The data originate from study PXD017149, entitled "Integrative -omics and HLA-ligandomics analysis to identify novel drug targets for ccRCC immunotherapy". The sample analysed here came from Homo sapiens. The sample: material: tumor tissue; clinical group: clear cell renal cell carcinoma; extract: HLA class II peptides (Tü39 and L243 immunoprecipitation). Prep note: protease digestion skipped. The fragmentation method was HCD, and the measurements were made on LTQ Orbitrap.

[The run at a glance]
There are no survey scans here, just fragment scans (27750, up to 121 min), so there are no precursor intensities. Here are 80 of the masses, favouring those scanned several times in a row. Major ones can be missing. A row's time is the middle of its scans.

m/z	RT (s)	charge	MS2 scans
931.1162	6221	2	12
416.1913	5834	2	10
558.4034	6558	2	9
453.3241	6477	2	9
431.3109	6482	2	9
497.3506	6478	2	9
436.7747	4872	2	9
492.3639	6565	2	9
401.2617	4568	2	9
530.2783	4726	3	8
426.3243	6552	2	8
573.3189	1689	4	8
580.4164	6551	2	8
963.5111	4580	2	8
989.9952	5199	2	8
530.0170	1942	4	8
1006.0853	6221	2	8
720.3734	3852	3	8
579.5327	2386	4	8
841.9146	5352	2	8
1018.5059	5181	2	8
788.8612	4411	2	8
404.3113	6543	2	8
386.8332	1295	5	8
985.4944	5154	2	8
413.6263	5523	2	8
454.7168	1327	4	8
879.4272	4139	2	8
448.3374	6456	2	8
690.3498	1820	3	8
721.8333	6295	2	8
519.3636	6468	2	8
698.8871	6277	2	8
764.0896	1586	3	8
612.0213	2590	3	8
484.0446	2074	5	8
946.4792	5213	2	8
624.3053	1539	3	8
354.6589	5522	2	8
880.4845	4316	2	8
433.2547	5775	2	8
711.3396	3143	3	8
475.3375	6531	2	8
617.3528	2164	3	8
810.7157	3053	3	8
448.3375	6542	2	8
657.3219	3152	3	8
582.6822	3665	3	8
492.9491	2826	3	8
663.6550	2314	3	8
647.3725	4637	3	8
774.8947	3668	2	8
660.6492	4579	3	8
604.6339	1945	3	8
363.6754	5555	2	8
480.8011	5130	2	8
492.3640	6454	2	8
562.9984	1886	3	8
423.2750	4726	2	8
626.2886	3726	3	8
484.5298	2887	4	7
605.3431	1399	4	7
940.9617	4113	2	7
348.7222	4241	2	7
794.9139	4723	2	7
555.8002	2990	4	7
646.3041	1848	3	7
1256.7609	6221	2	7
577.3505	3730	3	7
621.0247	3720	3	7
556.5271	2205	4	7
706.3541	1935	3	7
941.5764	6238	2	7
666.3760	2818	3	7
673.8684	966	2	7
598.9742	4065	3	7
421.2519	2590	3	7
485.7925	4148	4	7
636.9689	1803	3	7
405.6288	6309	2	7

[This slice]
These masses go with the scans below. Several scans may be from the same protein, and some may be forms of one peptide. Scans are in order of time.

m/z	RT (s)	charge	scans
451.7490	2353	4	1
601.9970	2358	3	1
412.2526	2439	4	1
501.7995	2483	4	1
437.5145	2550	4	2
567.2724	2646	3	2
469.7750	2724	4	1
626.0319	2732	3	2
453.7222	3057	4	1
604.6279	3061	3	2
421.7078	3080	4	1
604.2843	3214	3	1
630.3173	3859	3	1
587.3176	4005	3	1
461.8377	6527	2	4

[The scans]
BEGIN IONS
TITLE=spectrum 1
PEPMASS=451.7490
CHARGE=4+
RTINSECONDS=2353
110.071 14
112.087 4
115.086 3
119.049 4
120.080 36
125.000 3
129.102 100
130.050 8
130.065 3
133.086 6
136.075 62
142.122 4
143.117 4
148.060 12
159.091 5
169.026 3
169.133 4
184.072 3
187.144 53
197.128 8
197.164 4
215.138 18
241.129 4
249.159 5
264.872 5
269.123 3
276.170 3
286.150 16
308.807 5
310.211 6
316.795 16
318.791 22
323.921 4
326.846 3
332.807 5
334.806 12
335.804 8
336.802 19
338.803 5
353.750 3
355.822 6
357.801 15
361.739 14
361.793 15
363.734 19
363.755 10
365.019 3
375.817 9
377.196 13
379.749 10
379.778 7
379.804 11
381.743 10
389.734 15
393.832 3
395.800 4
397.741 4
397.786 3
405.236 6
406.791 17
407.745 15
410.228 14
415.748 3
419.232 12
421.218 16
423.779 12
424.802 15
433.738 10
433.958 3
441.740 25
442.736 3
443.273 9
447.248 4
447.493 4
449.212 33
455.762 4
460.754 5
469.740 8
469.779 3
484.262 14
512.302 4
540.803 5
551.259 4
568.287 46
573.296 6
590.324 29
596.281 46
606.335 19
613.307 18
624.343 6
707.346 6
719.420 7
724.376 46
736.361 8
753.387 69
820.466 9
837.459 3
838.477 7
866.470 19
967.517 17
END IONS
Peak labels: 148.060: y1 | 590.324: y5 | 753.387: y6 | 866.470: y7 | 433.738: y7++ | 967.517: y8 | 484.262: y8++ | 540.803: y9++ | 286.150: b2 | 449.212: b3 | 596.281: b4 | 724.376: b5 | 837.459: b6 | 419.232: b6++ | 130.050: y1-H2O | 573.296: y5-NH3 | 736.361: y6-NH3 | 269.123: b2-NH3 | 707.346: b5-NH3 | 410.228: b6-H2O++ | 460.754: b7-H2O++ | 421.218: a3 | 568.287: a4 | 447.248: parent-H2O++++ | 447.493: parent-NH3++++ | 187.144: IT-CO internal | 197.128: IT-H2O internal | 215.138: IT internal | 276.170: FK internal | 443.273: GRTK internal | 112.087: imm(R-NH3) | 120.080: imm(F) | 136.075: imm(Y)
Rank 1: REYFKITLYGRTKE
Confidence: 0.99
From: Neutrophil gelatinase-associated lipocalin (LCN2, P80188)

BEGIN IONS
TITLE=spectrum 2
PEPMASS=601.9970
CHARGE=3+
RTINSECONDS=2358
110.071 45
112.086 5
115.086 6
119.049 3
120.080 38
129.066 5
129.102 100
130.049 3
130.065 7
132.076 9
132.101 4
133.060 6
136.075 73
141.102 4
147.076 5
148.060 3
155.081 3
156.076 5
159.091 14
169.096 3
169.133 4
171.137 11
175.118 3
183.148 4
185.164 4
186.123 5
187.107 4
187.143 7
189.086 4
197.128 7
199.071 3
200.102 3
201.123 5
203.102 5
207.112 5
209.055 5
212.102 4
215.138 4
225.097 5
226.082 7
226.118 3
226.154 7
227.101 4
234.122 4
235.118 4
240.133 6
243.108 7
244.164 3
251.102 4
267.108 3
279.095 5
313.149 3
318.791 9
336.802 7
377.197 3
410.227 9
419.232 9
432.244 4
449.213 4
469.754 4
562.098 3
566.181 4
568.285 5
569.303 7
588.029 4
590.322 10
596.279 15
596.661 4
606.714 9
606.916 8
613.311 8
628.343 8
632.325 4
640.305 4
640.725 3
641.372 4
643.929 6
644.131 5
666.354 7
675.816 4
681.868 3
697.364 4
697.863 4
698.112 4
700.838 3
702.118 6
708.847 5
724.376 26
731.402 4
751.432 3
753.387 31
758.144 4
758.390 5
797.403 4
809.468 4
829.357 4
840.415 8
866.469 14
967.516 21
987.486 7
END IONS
The same neutral mass as scan 1, in a different charge state and at about the same time. Shared peaks include scan 1's b4, b5, b6++, y1, y5, y6, y7 and y8.
Peak labels: 148.060: y1 | 590.322: y5 | 753.387: y6 | 866.469: y7 | 967.516: y8 | 449.213: b3 | 596.279: b4 | 724.376: b5 | 419.232: b6++ | 469.754: b7++ | 130.049: y1-H2O | 410.227: b6-H2O++ | 568.285: a4 | 112.086: imm(R-NH3) | 120.080: imm(F) | 136.075: imm(Y)
Rank 1: REYFKITLYGRTKE
Confidence: 0.99
From: Neutrophil gelatinase-associated lipocalin (LCN2, P80188)

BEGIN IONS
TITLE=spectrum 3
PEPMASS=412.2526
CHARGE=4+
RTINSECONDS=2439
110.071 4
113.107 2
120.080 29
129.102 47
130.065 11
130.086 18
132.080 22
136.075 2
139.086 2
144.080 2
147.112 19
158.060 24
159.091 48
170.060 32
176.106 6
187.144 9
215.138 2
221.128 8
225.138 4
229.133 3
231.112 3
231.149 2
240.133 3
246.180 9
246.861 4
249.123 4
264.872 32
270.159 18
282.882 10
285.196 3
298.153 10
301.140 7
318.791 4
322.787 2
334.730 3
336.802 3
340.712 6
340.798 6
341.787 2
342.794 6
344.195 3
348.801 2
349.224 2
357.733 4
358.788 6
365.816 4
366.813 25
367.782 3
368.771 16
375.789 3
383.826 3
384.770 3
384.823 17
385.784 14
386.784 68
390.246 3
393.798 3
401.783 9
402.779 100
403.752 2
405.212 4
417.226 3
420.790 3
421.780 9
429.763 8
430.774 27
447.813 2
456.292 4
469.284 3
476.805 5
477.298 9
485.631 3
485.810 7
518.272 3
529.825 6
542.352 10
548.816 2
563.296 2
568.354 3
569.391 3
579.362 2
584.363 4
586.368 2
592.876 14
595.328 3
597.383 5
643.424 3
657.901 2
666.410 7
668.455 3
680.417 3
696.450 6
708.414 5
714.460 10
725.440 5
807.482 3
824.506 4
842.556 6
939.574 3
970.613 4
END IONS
Peak labels: 147.112: y1 | 246.180: y2 | 643.424: y5 | 714.460: y6 | 357.733: y6++ | 842.556: y7 | 421.780: y7++ | 970.613: y8 | 485.810: y8++ | 542.352: y9++ | 592.876: y10++ | 666.410: y11++ | 563.296: b4 | 129.102: y1-H2O | 130.086: y1-NH3 | 349.224: y6-NH3++ | 477.298: y8-NH3++ | 584.363: y10-NH3++ | 657.901: y11-NH3++ | 298.153: b2-NH3 | 469.284: ARQI internal | 120.080: imm(F) | 159.091: imm(W)
Rank 1: WKFTLQKARQIVK
Confidence: 0.99
From: Acyloxyacyl hydrolase (AOAH, P28039)

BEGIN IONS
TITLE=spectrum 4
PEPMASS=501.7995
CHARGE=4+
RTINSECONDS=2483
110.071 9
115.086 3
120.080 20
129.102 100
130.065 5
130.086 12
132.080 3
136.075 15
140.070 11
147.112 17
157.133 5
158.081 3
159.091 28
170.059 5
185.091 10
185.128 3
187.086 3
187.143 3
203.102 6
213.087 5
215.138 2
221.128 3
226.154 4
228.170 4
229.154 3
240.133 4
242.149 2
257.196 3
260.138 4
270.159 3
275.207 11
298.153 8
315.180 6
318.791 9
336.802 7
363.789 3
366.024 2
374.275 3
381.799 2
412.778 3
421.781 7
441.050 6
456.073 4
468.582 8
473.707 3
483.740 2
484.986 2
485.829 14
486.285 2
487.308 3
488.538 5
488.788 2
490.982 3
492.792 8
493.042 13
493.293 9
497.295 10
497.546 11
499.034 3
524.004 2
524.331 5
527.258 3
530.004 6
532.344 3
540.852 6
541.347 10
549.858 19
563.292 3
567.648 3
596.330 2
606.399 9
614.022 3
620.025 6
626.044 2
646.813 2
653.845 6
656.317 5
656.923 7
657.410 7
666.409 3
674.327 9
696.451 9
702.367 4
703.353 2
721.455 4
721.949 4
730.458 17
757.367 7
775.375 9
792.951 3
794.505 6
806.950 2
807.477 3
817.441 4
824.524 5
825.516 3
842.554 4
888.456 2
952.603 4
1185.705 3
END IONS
Peak labels: 147.112: y1 | 275.207: y2 | 374.275: y3 | 842.554: y7 | 421.781: y7++ | 485.829: y8++ | 549.858: y9++ | 606.399: y10++ | 656.923: y11++ | 730.458: y12++ | 487.308: y12+++ | 794.505: y13++ | 530.004: y13+++ | 620.025: b15+++ | 129.102: y1-H2O | 130.086: y1-NH3 | 257.196: y2-H2O | 541.347: y9-NH3++ | 721.455: y12-H2O++ | 721.949: y12-NH3++ | 213.087: b2-H2O | 527.258: b4-H2O | 674.327: b5-H2O | 775.375: b6-H2O | 888.456: b7-H2O | 806.950: b13-H2O++ | 203.102: a2 | 497.295: parent-H2O++++ | 497.546: parent-NH3++++ | 563.292: TWKF internal | 120.080: imm(F) | 159.091: imm(W)
Rank 1: ETWKFTLQKARQIVKK
Confidence: 0.99
From: Acyloxyacyl hydrolase (AOAH, P28039)

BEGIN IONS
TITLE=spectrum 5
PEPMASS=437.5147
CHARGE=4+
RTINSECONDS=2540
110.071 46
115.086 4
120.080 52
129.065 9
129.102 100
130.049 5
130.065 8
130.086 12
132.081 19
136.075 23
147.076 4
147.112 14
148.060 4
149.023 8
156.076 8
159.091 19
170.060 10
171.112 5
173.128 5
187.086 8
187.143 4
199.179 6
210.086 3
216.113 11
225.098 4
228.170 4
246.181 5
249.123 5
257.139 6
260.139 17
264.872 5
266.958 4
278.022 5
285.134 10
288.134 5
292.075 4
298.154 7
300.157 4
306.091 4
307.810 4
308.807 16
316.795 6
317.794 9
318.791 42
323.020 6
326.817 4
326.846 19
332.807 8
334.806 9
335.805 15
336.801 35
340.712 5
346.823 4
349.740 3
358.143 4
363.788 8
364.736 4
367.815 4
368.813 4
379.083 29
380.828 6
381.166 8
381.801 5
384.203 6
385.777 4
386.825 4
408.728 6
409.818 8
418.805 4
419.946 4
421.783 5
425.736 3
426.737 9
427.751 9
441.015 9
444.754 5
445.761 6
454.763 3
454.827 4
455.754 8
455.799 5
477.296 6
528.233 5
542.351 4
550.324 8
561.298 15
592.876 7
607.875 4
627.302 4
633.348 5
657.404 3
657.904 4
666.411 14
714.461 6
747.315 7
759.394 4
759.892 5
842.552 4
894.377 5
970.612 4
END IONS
Compared with scan 3, this peptide measures about 101.05 Da heavier. Recurring here: that scan's y2, y6, y7, y7++, y8, y9++, y10++ and y11++.
Peak labels: 147.112: y1 | 246.181: y2 | 714.461: y6 | 842.552: y7 | 421.783: y7++ | 970.612: y8 | 542.351: y9++ | 592.876: y10++ | 666.411: y11++ | 288.134: b2 | 129.102: y1-H2O | 130.086: y1-NH3 | 228.170: y2-H2O | 477.296: y8-NH3++ | 657.404: y11-H2O++ | 260.139: a2 | 120.080: imm(F) | 159.091: imm(W) | 657.904: y11-H2O++ iso1
Rank 1: TWKFTLQKARQIVK
Confidence: 0.99
From: Acyloxyacyl hydrolase (AOAH, P28039)

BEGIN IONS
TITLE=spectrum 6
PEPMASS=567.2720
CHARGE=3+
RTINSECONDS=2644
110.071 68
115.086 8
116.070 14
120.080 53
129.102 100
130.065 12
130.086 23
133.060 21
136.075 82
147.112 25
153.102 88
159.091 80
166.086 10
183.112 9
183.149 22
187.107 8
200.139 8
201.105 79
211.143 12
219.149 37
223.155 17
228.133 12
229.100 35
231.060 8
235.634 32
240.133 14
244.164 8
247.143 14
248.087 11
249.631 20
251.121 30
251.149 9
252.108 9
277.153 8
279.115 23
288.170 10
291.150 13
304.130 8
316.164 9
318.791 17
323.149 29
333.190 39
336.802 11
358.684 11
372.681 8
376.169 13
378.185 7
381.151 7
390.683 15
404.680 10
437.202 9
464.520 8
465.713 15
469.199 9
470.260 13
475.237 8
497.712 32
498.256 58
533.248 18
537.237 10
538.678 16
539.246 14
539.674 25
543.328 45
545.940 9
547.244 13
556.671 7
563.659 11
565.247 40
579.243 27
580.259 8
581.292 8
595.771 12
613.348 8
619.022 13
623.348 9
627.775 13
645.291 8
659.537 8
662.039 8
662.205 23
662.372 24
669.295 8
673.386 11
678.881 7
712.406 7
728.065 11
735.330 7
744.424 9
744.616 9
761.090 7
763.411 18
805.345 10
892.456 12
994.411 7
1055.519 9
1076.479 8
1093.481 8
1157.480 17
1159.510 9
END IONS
Peak labels: 147.112: y1 | 333.190: y2 | 543.328: y4 | 763.411: y6 | 892.456: y7 | 1055.519: y8 | 498.256: b4 | 249.631: b4++ | 645.291: b5 | 323.149: b5++ | 404.680: b6++ | 469.199: b7++ | 994.411: b8 | 497.712: b8++ | 1157.480: b9 | 579.243: b9++ | 627.775: b10++ | 129.102: y1-H2O | 130.086: y1-NH3 | 316.164: y2-NH3 | 735.330: y11-NH3++ | 581.292: b5-CH4SO | 1093.481: b9-CH4SO | 470.260: a4 | 545.940: parent-CH4SO+++ | 110.071: imm(H) | 120.080: imm(F) | 136.075: imm(Y) | 159.091: imm(W)
Rank 1: GRFHM[Oxidation]YEGYPLWK
Confidence: 0.99
From: Purine nucleoside phosphorylase (PNP, P00491)

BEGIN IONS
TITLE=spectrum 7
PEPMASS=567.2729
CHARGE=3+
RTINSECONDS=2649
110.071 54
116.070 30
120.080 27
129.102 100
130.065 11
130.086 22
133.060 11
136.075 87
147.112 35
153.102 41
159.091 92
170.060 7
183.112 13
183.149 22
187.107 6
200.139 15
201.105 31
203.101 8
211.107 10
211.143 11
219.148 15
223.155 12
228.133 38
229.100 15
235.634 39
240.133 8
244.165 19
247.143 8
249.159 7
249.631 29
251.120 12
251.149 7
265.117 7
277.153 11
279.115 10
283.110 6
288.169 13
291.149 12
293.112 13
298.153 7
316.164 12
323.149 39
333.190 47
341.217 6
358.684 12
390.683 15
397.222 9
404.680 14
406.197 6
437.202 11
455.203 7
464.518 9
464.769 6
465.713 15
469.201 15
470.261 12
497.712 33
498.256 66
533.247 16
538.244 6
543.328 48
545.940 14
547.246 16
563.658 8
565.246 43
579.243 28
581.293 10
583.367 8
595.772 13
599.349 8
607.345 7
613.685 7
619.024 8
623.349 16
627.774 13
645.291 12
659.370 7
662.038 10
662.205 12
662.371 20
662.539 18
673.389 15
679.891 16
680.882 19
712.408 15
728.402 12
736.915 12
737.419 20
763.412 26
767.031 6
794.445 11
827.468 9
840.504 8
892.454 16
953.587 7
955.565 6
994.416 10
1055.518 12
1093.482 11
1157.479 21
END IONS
The same precursor as scan 6 and at about the same time. The peaks in common include scan 6's b9++, b10++, y1, y2, y4, y6, y7 and y8.
Peak labels: 147.112: y1 | 333.190: y2 | 543.328: y4 | 763.412: y6 | 892.454: y7 | 1055.518: y8 | 498.256: b4 | 249.631: b4++ | 645.291: b5 | 323.149: b5++ | 404.680: b6++ | 469.201: b7++ | 994.416: b8 | 497.712: b8++ | 1157.479: b9 | 579.243: b9++ | 627.774: b10++ | 129.102: y1-H2O | 130.086: y1-NH3 | 316.164: y2-NH3 | 581.293: b5-CH4SO | 1093.482: b9-CH4SO | 470.261: a4 | 545.940: parent-CH4SO+++ | 183.149: PL-CO internal | 211.143: PL internal | 265.117: YE-CO internal | 293.112: YE internal | 397.222: PLW internal | 110.071: imm(H) | 120.080: imm(F) | 136.075: imm(Y) | 159.091: imm(W)
Rank 1: GRFHM[Oxidation]YEGYPLWK
Confidence: 0.99
From: Purine nucleoside phosphorylase (PNP, P00491)

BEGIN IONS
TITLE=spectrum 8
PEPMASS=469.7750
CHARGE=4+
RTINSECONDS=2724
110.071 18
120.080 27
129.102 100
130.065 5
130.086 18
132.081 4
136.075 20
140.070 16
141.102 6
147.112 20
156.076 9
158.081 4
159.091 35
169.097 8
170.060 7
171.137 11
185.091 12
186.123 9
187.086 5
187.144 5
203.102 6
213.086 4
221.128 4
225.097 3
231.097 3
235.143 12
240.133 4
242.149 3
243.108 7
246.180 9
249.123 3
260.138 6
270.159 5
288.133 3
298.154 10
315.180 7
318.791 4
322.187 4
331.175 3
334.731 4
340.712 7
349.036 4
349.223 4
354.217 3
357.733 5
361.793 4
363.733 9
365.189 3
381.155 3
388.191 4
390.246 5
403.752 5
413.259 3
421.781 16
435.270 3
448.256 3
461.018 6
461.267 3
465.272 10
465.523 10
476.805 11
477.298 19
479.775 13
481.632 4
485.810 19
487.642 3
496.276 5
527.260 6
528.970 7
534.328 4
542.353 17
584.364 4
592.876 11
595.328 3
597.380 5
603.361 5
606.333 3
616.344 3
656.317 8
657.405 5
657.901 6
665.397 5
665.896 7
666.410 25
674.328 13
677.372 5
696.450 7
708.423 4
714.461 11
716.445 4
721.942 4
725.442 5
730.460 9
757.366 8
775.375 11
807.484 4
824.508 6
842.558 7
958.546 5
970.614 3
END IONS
Against scan 4, this peptide measures about 128.10 Da lighter. The peaks in common include that scan's y1. Shifted by that mass, divided by the ion's charge: scan 4's y3 to 246.180 (y2 here), y7 to 714.461 (y6 here), y7++ to 357.733 (y6++ here), y8++ to 421.781 (y7++ here), y9++ to 485.810 (y8++ here).
Peak labels: 147.112: y1 | 246.180: y2 | 714.461: y6 | 357.733: y6++ | 842.558: y7 | 421.781: y7++ | 970.614: y8 | 485.810: y8++ | 542.353: y9++ | 592.876: y10++ | 666.410: y11++ | 730.460: y12++ | 231.097: b2 | 129.102: y1-H2O | 130.086: y1-NH3 | 349.223: y6-NH3++ | 477.298: y8-NH3++ | 584.364: y10-NH3++ | 657.405: y11-H2O++ | 657.901: y11-NH3++ | 721.942: y12-NH3++ | 213.086: b2-H2O | 527.260: b4-H2O | 674.328: b5-H2O | 775.375: b6-H2O | 388.191: b6-H2O++ | 203.102: a2 | 465.272: parent-H2O++++ | 465.523: parent-NH3++++ | 120.080: imm(F) | 159.091: imm(W)
Rank 1: ETWKFTLQKARQIVK
Confidence: 0.99
From: Acyloxyacyl hydrolase (AOAH, P28039)
Probably co-isolated: GKYVPAIAHLIHS, 3+, precursor 469.27. Ions: 186.123: b2 | 243.108: y2 | 448.256: b4 | 606.333: y5 | 616.344: b6 | 677.372: y6 | 958.546: y9

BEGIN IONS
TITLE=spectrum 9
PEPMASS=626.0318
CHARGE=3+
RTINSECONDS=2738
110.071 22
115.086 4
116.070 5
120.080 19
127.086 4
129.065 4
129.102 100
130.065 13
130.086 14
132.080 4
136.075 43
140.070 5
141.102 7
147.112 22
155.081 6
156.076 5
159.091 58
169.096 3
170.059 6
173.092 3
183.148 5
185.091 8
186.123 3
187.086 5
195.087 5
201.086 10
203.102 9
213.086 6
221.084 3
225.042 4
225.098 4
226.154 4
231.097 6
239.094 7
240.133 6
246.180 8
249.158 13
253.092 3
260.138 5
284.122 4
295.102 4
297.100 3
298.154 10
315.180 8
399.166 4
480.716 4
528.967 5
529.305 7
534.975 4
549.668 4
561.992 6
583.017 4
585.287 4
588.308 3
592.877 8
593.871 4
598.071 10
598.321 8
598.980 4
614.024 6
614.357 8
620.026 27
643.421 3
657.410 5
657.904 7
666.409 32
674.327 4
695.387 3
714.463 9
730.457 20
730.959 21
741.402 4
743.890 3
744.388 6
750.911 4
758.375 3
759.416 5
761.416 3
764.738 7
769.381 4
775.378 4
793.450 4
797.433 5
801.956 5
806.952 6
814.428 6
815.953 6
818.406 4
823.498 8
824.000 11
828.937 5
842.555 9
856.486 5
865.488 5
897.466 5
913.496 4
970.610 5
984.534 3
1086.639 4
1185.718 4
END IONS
Same neutral mass as scan 8, at another charge and at about the same time. Recurring here: that scan's y1, y2, y6, y7, y8, y10++, y11++ and y12++.
Peak labels: 147.112: y1 | 246.180: y2 | 643.421: y5 | 714.463: y6 | 842.555: y7 | 970.610: y8 | 592.877: y10++ | 666.409: y11++ | 730.457: y12++ | 823.498: y13++ | 583.017: y14+++ | 231.097: b2 | 695.387: b11++ | 759.416: b12++ | 815.953: b13++ | 865.488: b14++ | 129.102: y1-H2O | 130.086: y1-NH3 | 657.410: y11-H2O++ | 657.904: y11-NH3++ | 213.086: b2-H2O | 399.166: b3-H2O | 674.327: b5-H2O | 775.378: b6-H2O | 806.952: b13-H2O++ | 856.486: b14-H2O++ | 203.102: a2 | 620.026: parent-H2O+++ | 120.080: imm(F) | 159.091: imm(W) | 730.959: y12++ iso1 | 824.000: y13++ iso1
Rank 1: ETWKFTLQKARQIVK
Confidence: 0.99
From: Acyloxyacyl hydrolase (AOAH, P28039)

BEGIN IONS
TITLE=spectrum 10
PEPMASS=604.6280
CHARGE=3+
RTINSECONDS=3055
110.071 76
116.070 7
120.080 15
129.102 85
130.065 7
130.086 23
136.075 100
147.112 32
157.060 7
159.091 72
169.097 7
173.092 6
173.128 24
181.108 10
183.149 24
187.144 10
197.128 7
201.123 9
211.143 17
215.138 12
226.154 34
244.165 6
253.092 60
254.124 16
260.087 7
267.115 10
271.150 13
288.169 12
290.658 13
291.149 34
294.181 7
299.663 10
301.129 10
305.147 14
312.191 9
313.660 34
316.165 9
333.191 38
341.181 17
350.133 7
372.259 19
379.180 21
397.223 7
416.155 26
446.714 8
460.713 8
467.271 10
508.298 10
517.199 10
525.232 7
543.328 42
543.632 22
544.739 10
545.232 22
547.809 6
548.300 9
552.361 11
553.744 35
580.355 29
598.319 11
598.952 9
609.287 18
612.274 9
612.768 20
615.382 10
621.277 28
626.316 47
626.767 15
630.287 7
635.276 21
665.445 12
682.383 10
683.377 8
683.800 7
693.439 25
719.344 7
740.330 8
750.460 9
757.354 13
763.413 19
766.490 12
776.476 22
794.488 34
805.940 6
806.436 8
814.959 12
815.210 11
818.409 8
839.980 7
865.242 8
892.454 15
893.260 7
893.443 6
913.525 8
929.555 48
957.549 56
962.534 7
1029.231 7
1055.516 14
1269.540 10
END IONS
Against scan 7, the neutral mass is about 112.07 Da heavier. Recurring here: that scan's y1, y2, y4, y6, y7 and y8. Shifted by that mass, divided by the ion's charge: that scan's b5 to 757.354 (b6 here), b5++ to 379.180 (b6++ here), b6++ to 460.713 (b7++ here), b7++ to 525.232 (b8++ here), b8++ to 553.744 (b9++ here).
Peak labels: 147.112: y1 | 333.191: y2 | 543.328: y4 | 763.413: y6 | 892.454: y7 | 1055.516: y8 | 626.316: b5 | 313.660: b5++ | 757.354: b6 | 379.180: b6++ | 460.713: b7++ | 525.232: b8++ | 553.744: b9++ | 1269.540: b10 | 635.276: b10++ | 683.800: b11++ | 129.102: y1-H2O | 130.086: y1-NH3 | 316.165: y2-NH3 | 609.287: b5-NH3 | 305.147: b5-NH3++ | 740.330: b6-NH3 | 544.739: b9-H2O++ | 545.232: b9-NH3++ | 626.767: b10-NH3++ | 598.319: a5 | 598.952: parent-NH3+++ | 183.149: PL-CO internal | 211.143: PL internal | 350.133: YEG internal | 397.223: PLW internal | 110.071: imm(H) | 120.080: imm(F) | 136.075: imm(Y) | 159.091: imm(W)
Rank 1: QGRFHMYEGYPLWK
Confidence: 0.99
From: Purine nucleoside phosphorylase (PNP, P00491)

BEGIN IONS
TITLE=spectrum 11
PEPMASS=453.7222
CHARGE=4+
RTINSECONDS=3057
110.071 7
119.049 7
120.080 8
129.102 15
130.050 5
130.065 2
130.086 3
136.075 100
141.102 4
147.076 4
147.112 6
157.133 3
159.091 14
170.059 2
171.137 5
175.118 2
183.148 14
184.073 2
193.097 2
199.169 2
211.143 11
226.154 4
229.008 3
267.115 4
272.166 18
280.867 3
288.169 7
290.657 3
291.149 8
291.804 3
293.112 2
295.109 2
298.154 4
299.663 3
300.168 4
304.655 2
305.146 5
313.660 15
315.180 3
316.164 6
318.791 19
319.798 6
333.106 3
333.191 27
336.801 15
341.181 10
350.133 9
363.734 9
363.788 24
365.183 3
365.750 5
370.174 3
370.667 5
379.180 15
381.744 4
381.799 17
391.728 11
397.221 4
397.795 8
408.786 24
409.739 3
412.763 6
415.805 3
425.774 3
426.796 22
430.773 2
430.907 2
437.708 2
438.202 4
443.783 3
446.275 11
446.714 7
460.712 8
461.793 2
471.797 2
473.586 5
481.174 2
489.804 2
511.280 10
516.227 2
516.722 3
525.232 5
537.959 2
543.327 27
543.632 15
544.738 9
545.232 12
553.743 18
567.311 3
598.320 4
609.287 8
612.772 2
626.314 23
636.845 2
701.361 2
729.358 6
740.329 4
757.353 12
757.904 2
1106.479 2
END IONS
The same neutral mass as scan 10, in a different charge state and at about the same time. Shared peaks include that scan's b6, b6++, b7++, b8++, b9++, y1, y2 and y4.
Peak labels: 147.112: y1 | 333.191: y2 | 446.275: y3 | 543.327: y4 | 272.166: y4++ | 626.314: b5 | 313.660: b5++ | 757.353: b6 | 379.180: b6++ | 460.712: b7++ | 525.232: b8++ | 1106.479: b9 | 553.743: b9++ | 129.102: y1-H2O | 130.086: y1-NH3 | 315.180: y2-H2O | 316.164: y2-NH3 | 609.287: b5-NH3 | 304.655: b5-H2O++ | 305.146: b5-NH3++ | 740.329: b6-NH3 | 370.174: b6-H2O++ | 370.667: b6-NH3++ | 516.227: b8-H2O++ | 516.722: b8-NH3++ | 544.738: b9-H2O++ | 545.232: b9-NH3++ | 598.320: a5 | 729.358: a6 | 183.148: PL-CO internal | 211.143: PL internal | 267.115: MY-CO internal | 293.112: YE internal | 295.109: MY internal | 300.168: LW internal | 350.133: YEG internal | 397.221: PLW internal | 481.174: MYEG internal | 110.071: imm(H) | 120.080: imm(F) | 136.075: imm(Y) | 159.091: imm(W)
Rank 1: QGRFHMYEGYPLWK
Confidence: 0.99
From: Purine nucleoside phosphorylase (PNP, P00491)

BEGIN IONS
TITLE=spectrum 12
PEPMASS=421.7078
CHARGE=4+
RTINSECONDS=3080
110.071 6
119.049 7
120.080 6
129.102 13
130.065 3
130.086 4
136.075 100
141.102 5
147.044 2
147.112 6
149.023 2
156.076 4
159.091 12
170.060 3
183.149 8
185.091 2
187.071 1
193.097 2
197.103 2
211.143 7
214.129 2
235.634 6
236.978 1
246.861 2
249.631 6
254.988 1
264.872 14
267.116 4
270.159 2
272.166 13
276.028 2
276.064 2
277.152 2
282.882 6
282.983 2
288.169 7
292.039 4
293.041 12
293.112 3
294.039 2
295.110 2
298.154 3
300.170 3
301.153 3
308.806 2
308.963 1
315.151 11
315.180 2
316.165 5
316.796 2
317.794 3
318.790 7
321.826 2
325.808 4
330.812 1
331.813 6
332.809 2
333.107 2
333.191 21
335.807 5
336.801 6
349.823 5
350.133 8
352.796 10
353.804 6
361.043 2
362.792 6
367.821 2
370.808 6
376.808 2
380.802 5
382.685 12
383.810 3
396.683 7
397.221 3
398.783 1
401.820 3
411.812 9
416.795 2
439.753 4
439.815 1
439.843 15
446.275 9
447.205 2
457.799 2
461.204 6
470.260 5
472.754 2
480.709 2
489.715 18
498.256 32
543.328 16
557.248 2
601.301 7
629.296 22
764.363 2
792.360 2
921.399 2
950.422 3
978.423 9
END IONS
Compared with scan 6, the neutral mass is about 15.99 Da lighter. Recurring here: scan 6's b4, b4++, y1, y2 and y4. Moved by the same mass, divided by the ion's charge: scan 6's b5 to 629.296, b5++ to 315.151, b6++ to 396.683, b7++ to 461.204, b8 to 978.423.
Peak labels: 147.112: y1 | 333.191: y2 | 446.275: y3 | 543.328: y4 | 272.166: y4++ | 214.129: b2 | 498.256: b4 | 249.631: b4++ | 629.296: b5 | 315.151: b5++ | 792.360: b6 | 396.683: b6++ | 921.399: b7 | 461.204: b7++ | 978.423: b8 | 489.715: b8++ | 129.102: y1-H2O | 130.086: y1-NH3 | 315.180: y2-H2O | 316.165: y2-NH3 | 197.103: b2-NH3 | 480.709: b8-H2O++ | 470.260: a4 | 601.301: a5 | 764.363: a6 | 950.422: a8 | 183.149: PL-CO internal | 187.071: EG internal | 211.143: PL internal | 267.116: MY-CO internal | 293.112: YE internal | 295.110: MY internal | 300.170: LW internal | 350.133: YEG internal | 397.221: PLW internal | 110.071: imm(H) | 120.080: imm(F) | 136.075: imm(Y) | 159.091: imm(W)
Rank 1: GRFHMYEGYPLWK
Confidence: 0.99
From: Purine nucleoside phosphorylase (PNP, P00491)

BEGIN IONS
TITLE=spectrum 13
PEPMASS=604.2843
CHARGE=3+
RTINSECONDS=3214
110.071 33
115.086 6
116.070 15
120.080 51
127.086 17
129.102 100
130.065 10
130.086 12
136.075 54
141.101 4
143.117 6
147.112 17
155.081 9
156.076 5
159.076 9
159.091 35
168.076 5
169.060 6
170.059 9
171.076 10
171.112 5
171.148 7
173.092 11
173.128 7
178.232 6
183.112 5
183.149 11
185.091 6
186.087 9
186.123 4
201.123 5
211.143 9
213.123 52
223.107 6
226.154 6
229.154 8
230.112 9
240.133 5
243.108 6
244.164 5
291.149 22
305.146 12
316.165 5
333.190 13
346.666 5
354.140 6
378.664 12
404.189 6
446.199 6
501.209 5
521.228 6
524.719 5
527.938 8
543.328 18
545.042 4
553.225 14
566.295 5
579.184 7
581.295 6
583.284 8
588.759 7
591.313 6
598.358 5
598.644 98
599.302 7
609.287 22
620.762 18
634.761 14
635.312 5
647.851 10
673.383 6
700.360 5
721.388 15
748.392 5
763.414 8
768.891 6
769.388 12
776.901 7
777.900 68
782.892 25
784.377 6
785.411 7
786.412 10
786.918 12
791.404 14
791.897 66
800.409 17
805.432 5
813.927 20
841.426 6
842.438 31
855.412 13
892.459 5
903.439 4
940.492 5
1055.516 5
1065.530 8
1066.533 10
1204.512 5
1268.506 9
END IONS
Compared with scan 11, the neutral mass is about 1.03 Da lighter. Recurring here: scan 11's y1, y2 and y4. Shifted by that mass, divided by the ion's charge: scan 11's b6++ to 378.664, b8++ to 524.719, b9++ to 553.225.
Peak labels: 147.112: y1 | 333.190: y2 | 543.328: y4 | 763.414: y6 | 892.459: y7 | 1055.516: y8 | 169.060: b2 | 609.287: b5 | 305.146: b5++ | 378.664: b6++ | 524.719: b8++ | 553.225: b9++ | 1268.506: b10 | 634.761: b10++ | 129.102: y1-H2O | 130.086: y1-NH3 | 316.165: y2-NH3 | 1204.512: b10-CH4SO | 581.295: a5 | 110.071: imm(H) | 120.080: imm(F) | 136.075: imm(Y) | 159.091: imm(W)
Rank 1: [Gln->pyro-Glu]-QGRFHM[Oxidation]YEGYPLWK
Confidence: 0.99
From: Purine nucleoside phosphorylase (PNP, P00491)

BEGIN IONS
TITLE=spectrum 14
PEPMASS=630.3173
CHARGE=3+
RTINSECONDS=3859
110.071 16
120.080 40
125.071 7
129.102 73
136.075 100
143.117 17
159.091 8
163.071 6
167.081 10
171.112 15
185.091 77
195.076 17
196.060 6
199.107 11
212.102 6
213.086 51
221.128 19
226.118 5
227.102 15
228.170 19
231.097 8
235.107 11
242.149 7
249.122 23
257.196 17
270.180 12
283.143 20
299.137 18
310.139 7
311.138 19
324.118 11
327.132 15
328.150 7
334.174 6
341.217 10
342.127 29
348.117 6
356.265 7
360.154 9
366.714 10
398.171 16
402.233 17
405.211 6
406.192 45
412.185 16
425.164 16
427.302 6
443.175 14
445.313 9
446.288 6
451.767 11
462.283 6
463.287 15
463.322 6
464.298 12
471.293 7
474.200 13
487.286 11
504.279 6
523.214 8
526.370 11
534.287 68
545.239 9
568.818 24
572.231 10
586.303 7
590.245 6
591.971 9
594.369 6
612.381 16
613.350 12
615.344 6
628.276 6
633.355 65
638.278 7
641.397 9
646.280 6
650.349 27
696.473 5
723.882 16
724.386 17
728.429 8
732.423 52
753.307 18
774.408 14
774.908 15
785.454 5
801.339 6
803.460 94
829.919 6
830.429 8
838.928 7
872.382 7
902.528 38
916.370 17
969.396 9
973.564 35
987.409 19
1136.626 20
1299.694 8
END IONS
Peak labels: nothing assigned
Rank 1: no peptide assigned
Some peaks fit a peptide that may have been co-isolated: DPQTFYYAVAVVKKDSG, 3+, precursor 629.99. Ions: 163.071: y2 | 213.086: b2 | 406.192: y4 | 534.287: y5 | 633.355: y6 | 732.423: y7 | 803.460: y8 | 902.528: y9 | 973.564: y10 | 1136.626: y11 | 1299.694: y12

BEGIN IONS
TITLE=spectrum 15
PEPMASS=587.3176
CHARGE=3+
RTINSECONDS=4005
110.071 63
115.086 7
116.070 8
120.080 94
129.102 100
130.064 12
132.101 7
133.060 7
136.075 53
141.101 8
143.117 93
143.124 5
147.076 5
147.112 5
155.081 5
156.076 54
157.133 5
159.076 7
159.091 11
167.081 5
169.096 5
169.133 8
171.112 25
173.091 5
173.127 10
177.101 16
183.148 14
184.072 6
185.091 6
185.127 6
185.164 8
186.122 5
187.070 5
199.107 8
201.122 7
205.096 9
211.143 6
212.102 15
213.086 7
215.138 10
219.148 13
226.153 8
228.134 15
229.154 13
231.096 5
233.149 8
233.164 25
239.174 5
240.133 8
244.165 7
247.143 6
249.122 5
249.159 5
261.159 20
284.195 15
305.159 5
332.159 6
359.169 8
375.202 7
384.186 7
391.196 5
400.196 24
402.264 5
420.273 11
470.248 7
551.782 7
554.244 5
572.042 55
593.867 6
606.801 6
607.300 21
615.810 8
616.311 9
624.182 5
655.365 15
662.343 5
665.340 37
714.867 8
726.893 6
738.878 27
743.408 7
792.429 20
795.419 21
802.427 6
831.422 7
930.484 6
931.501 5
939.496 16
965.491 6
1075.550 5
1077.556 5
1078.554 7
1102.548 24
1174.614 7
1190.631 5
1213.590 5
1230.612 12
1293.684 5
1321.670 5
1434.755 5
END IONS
Peak labels: 156.076: y1 | 400.196: y3 | 655.365: y5 | 792.429: y6 | 939.496: y7 | 470.248: y7++ | 1102.548: y8 | 551.782: y8++ | 1230.612: y9 | 615.810: y9++ | 665.340: y10++ | 738.878: y11++ | 795.419: y12++ | 171.112: b2 | 284.195: b3 | 1213.590: y9-NH3 | 607.300: y9-NH3++ | 143.117: a2 | 219.148: FV-CO internal | 228.134: VQ internal | 233.164: LF-CO internal | 247.143: FV internal | 261.159: LF internal | 375.202: FVQ internal | 391.196: VQY internal | 110.071: imm(H) | 120.080: imm(F) | 136.075: imm(Y) | 616.311: y9++ iso1
Rank 1: GILFVQYFHRVPFH
Confidence: 0.99
From: Galectin-9 (LGALS9, O00182)

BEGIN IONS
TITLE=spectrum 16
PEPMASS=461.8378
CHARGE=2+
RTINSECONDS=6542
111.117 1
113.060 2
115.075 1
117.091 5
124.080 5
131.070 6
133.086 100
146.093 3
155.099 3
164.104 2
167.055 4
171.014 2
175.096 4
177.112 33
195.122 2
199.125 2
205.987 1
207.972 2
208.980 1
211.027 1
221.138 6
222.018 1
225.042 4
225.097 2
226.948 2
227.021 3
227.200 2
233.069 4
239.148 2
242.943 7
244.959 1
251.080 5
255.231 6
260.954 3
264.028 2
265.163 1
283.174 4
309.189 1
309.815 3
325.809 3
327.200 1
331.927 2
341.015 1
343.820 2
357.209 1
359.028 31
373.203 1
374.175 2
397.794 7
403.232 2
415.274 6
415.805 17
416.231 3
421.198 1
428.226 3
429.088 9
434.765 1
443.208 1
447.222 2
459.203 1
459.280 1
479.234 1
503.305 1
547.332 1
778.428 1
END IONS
Peak labels: nothing assigned
Rank 1: no confident match

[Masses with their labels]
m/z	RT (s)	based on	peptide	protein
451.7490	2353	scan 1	REYFKITLYGRTKE	LCN2
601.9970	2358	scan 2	REYFKITLYGRTKE	LCN2
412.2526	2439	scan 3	WKFTLQKARQIVK	AOAH
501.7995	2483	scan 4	ETWKFTLQKARQIVKK	AOAH
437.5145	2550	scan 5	TWKFTLQKARQIVK	AOAH
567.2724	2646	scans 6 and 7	GRFHM[Oxidation]YEGYPLWK	PNP
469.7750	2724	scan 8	ETWKFTLQKARQIVK	AOAH
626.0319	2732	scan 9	ETWKFTLQKARQIVK	AOAH
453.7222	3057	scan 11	QGRFHMYEGYPLWK	PNP
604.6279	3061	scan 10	QGRFHMYEGYPLWK	PNP
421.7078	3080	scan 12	GRFHMYEGYPLWK	PNP
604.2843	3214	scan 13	[Gln->pyro-Glu]-QGRFHM[Oxidation]YEGYPLWK	PNP
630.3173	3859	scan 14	unlabelled	-
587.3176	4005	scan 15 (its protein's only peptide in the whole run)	GILFVQYFHRVPFH	LGALS9 (rests on one peptide)
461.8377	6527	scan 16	unlabelled	-

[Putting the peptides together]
- Scans 3, 4, 5, 8 and 9: 4 peptides of Acyloxyacyl hydrolase (AOAH, P28039). These scans cover residues 131-146 of its 575 residues.
- Scans 6, 7, 10, 11, 12 and 13: 2 peptides of Purine nucleoside phosphorylase (PNP, P00491). These scans cover residues 82-95 of its 289 residues.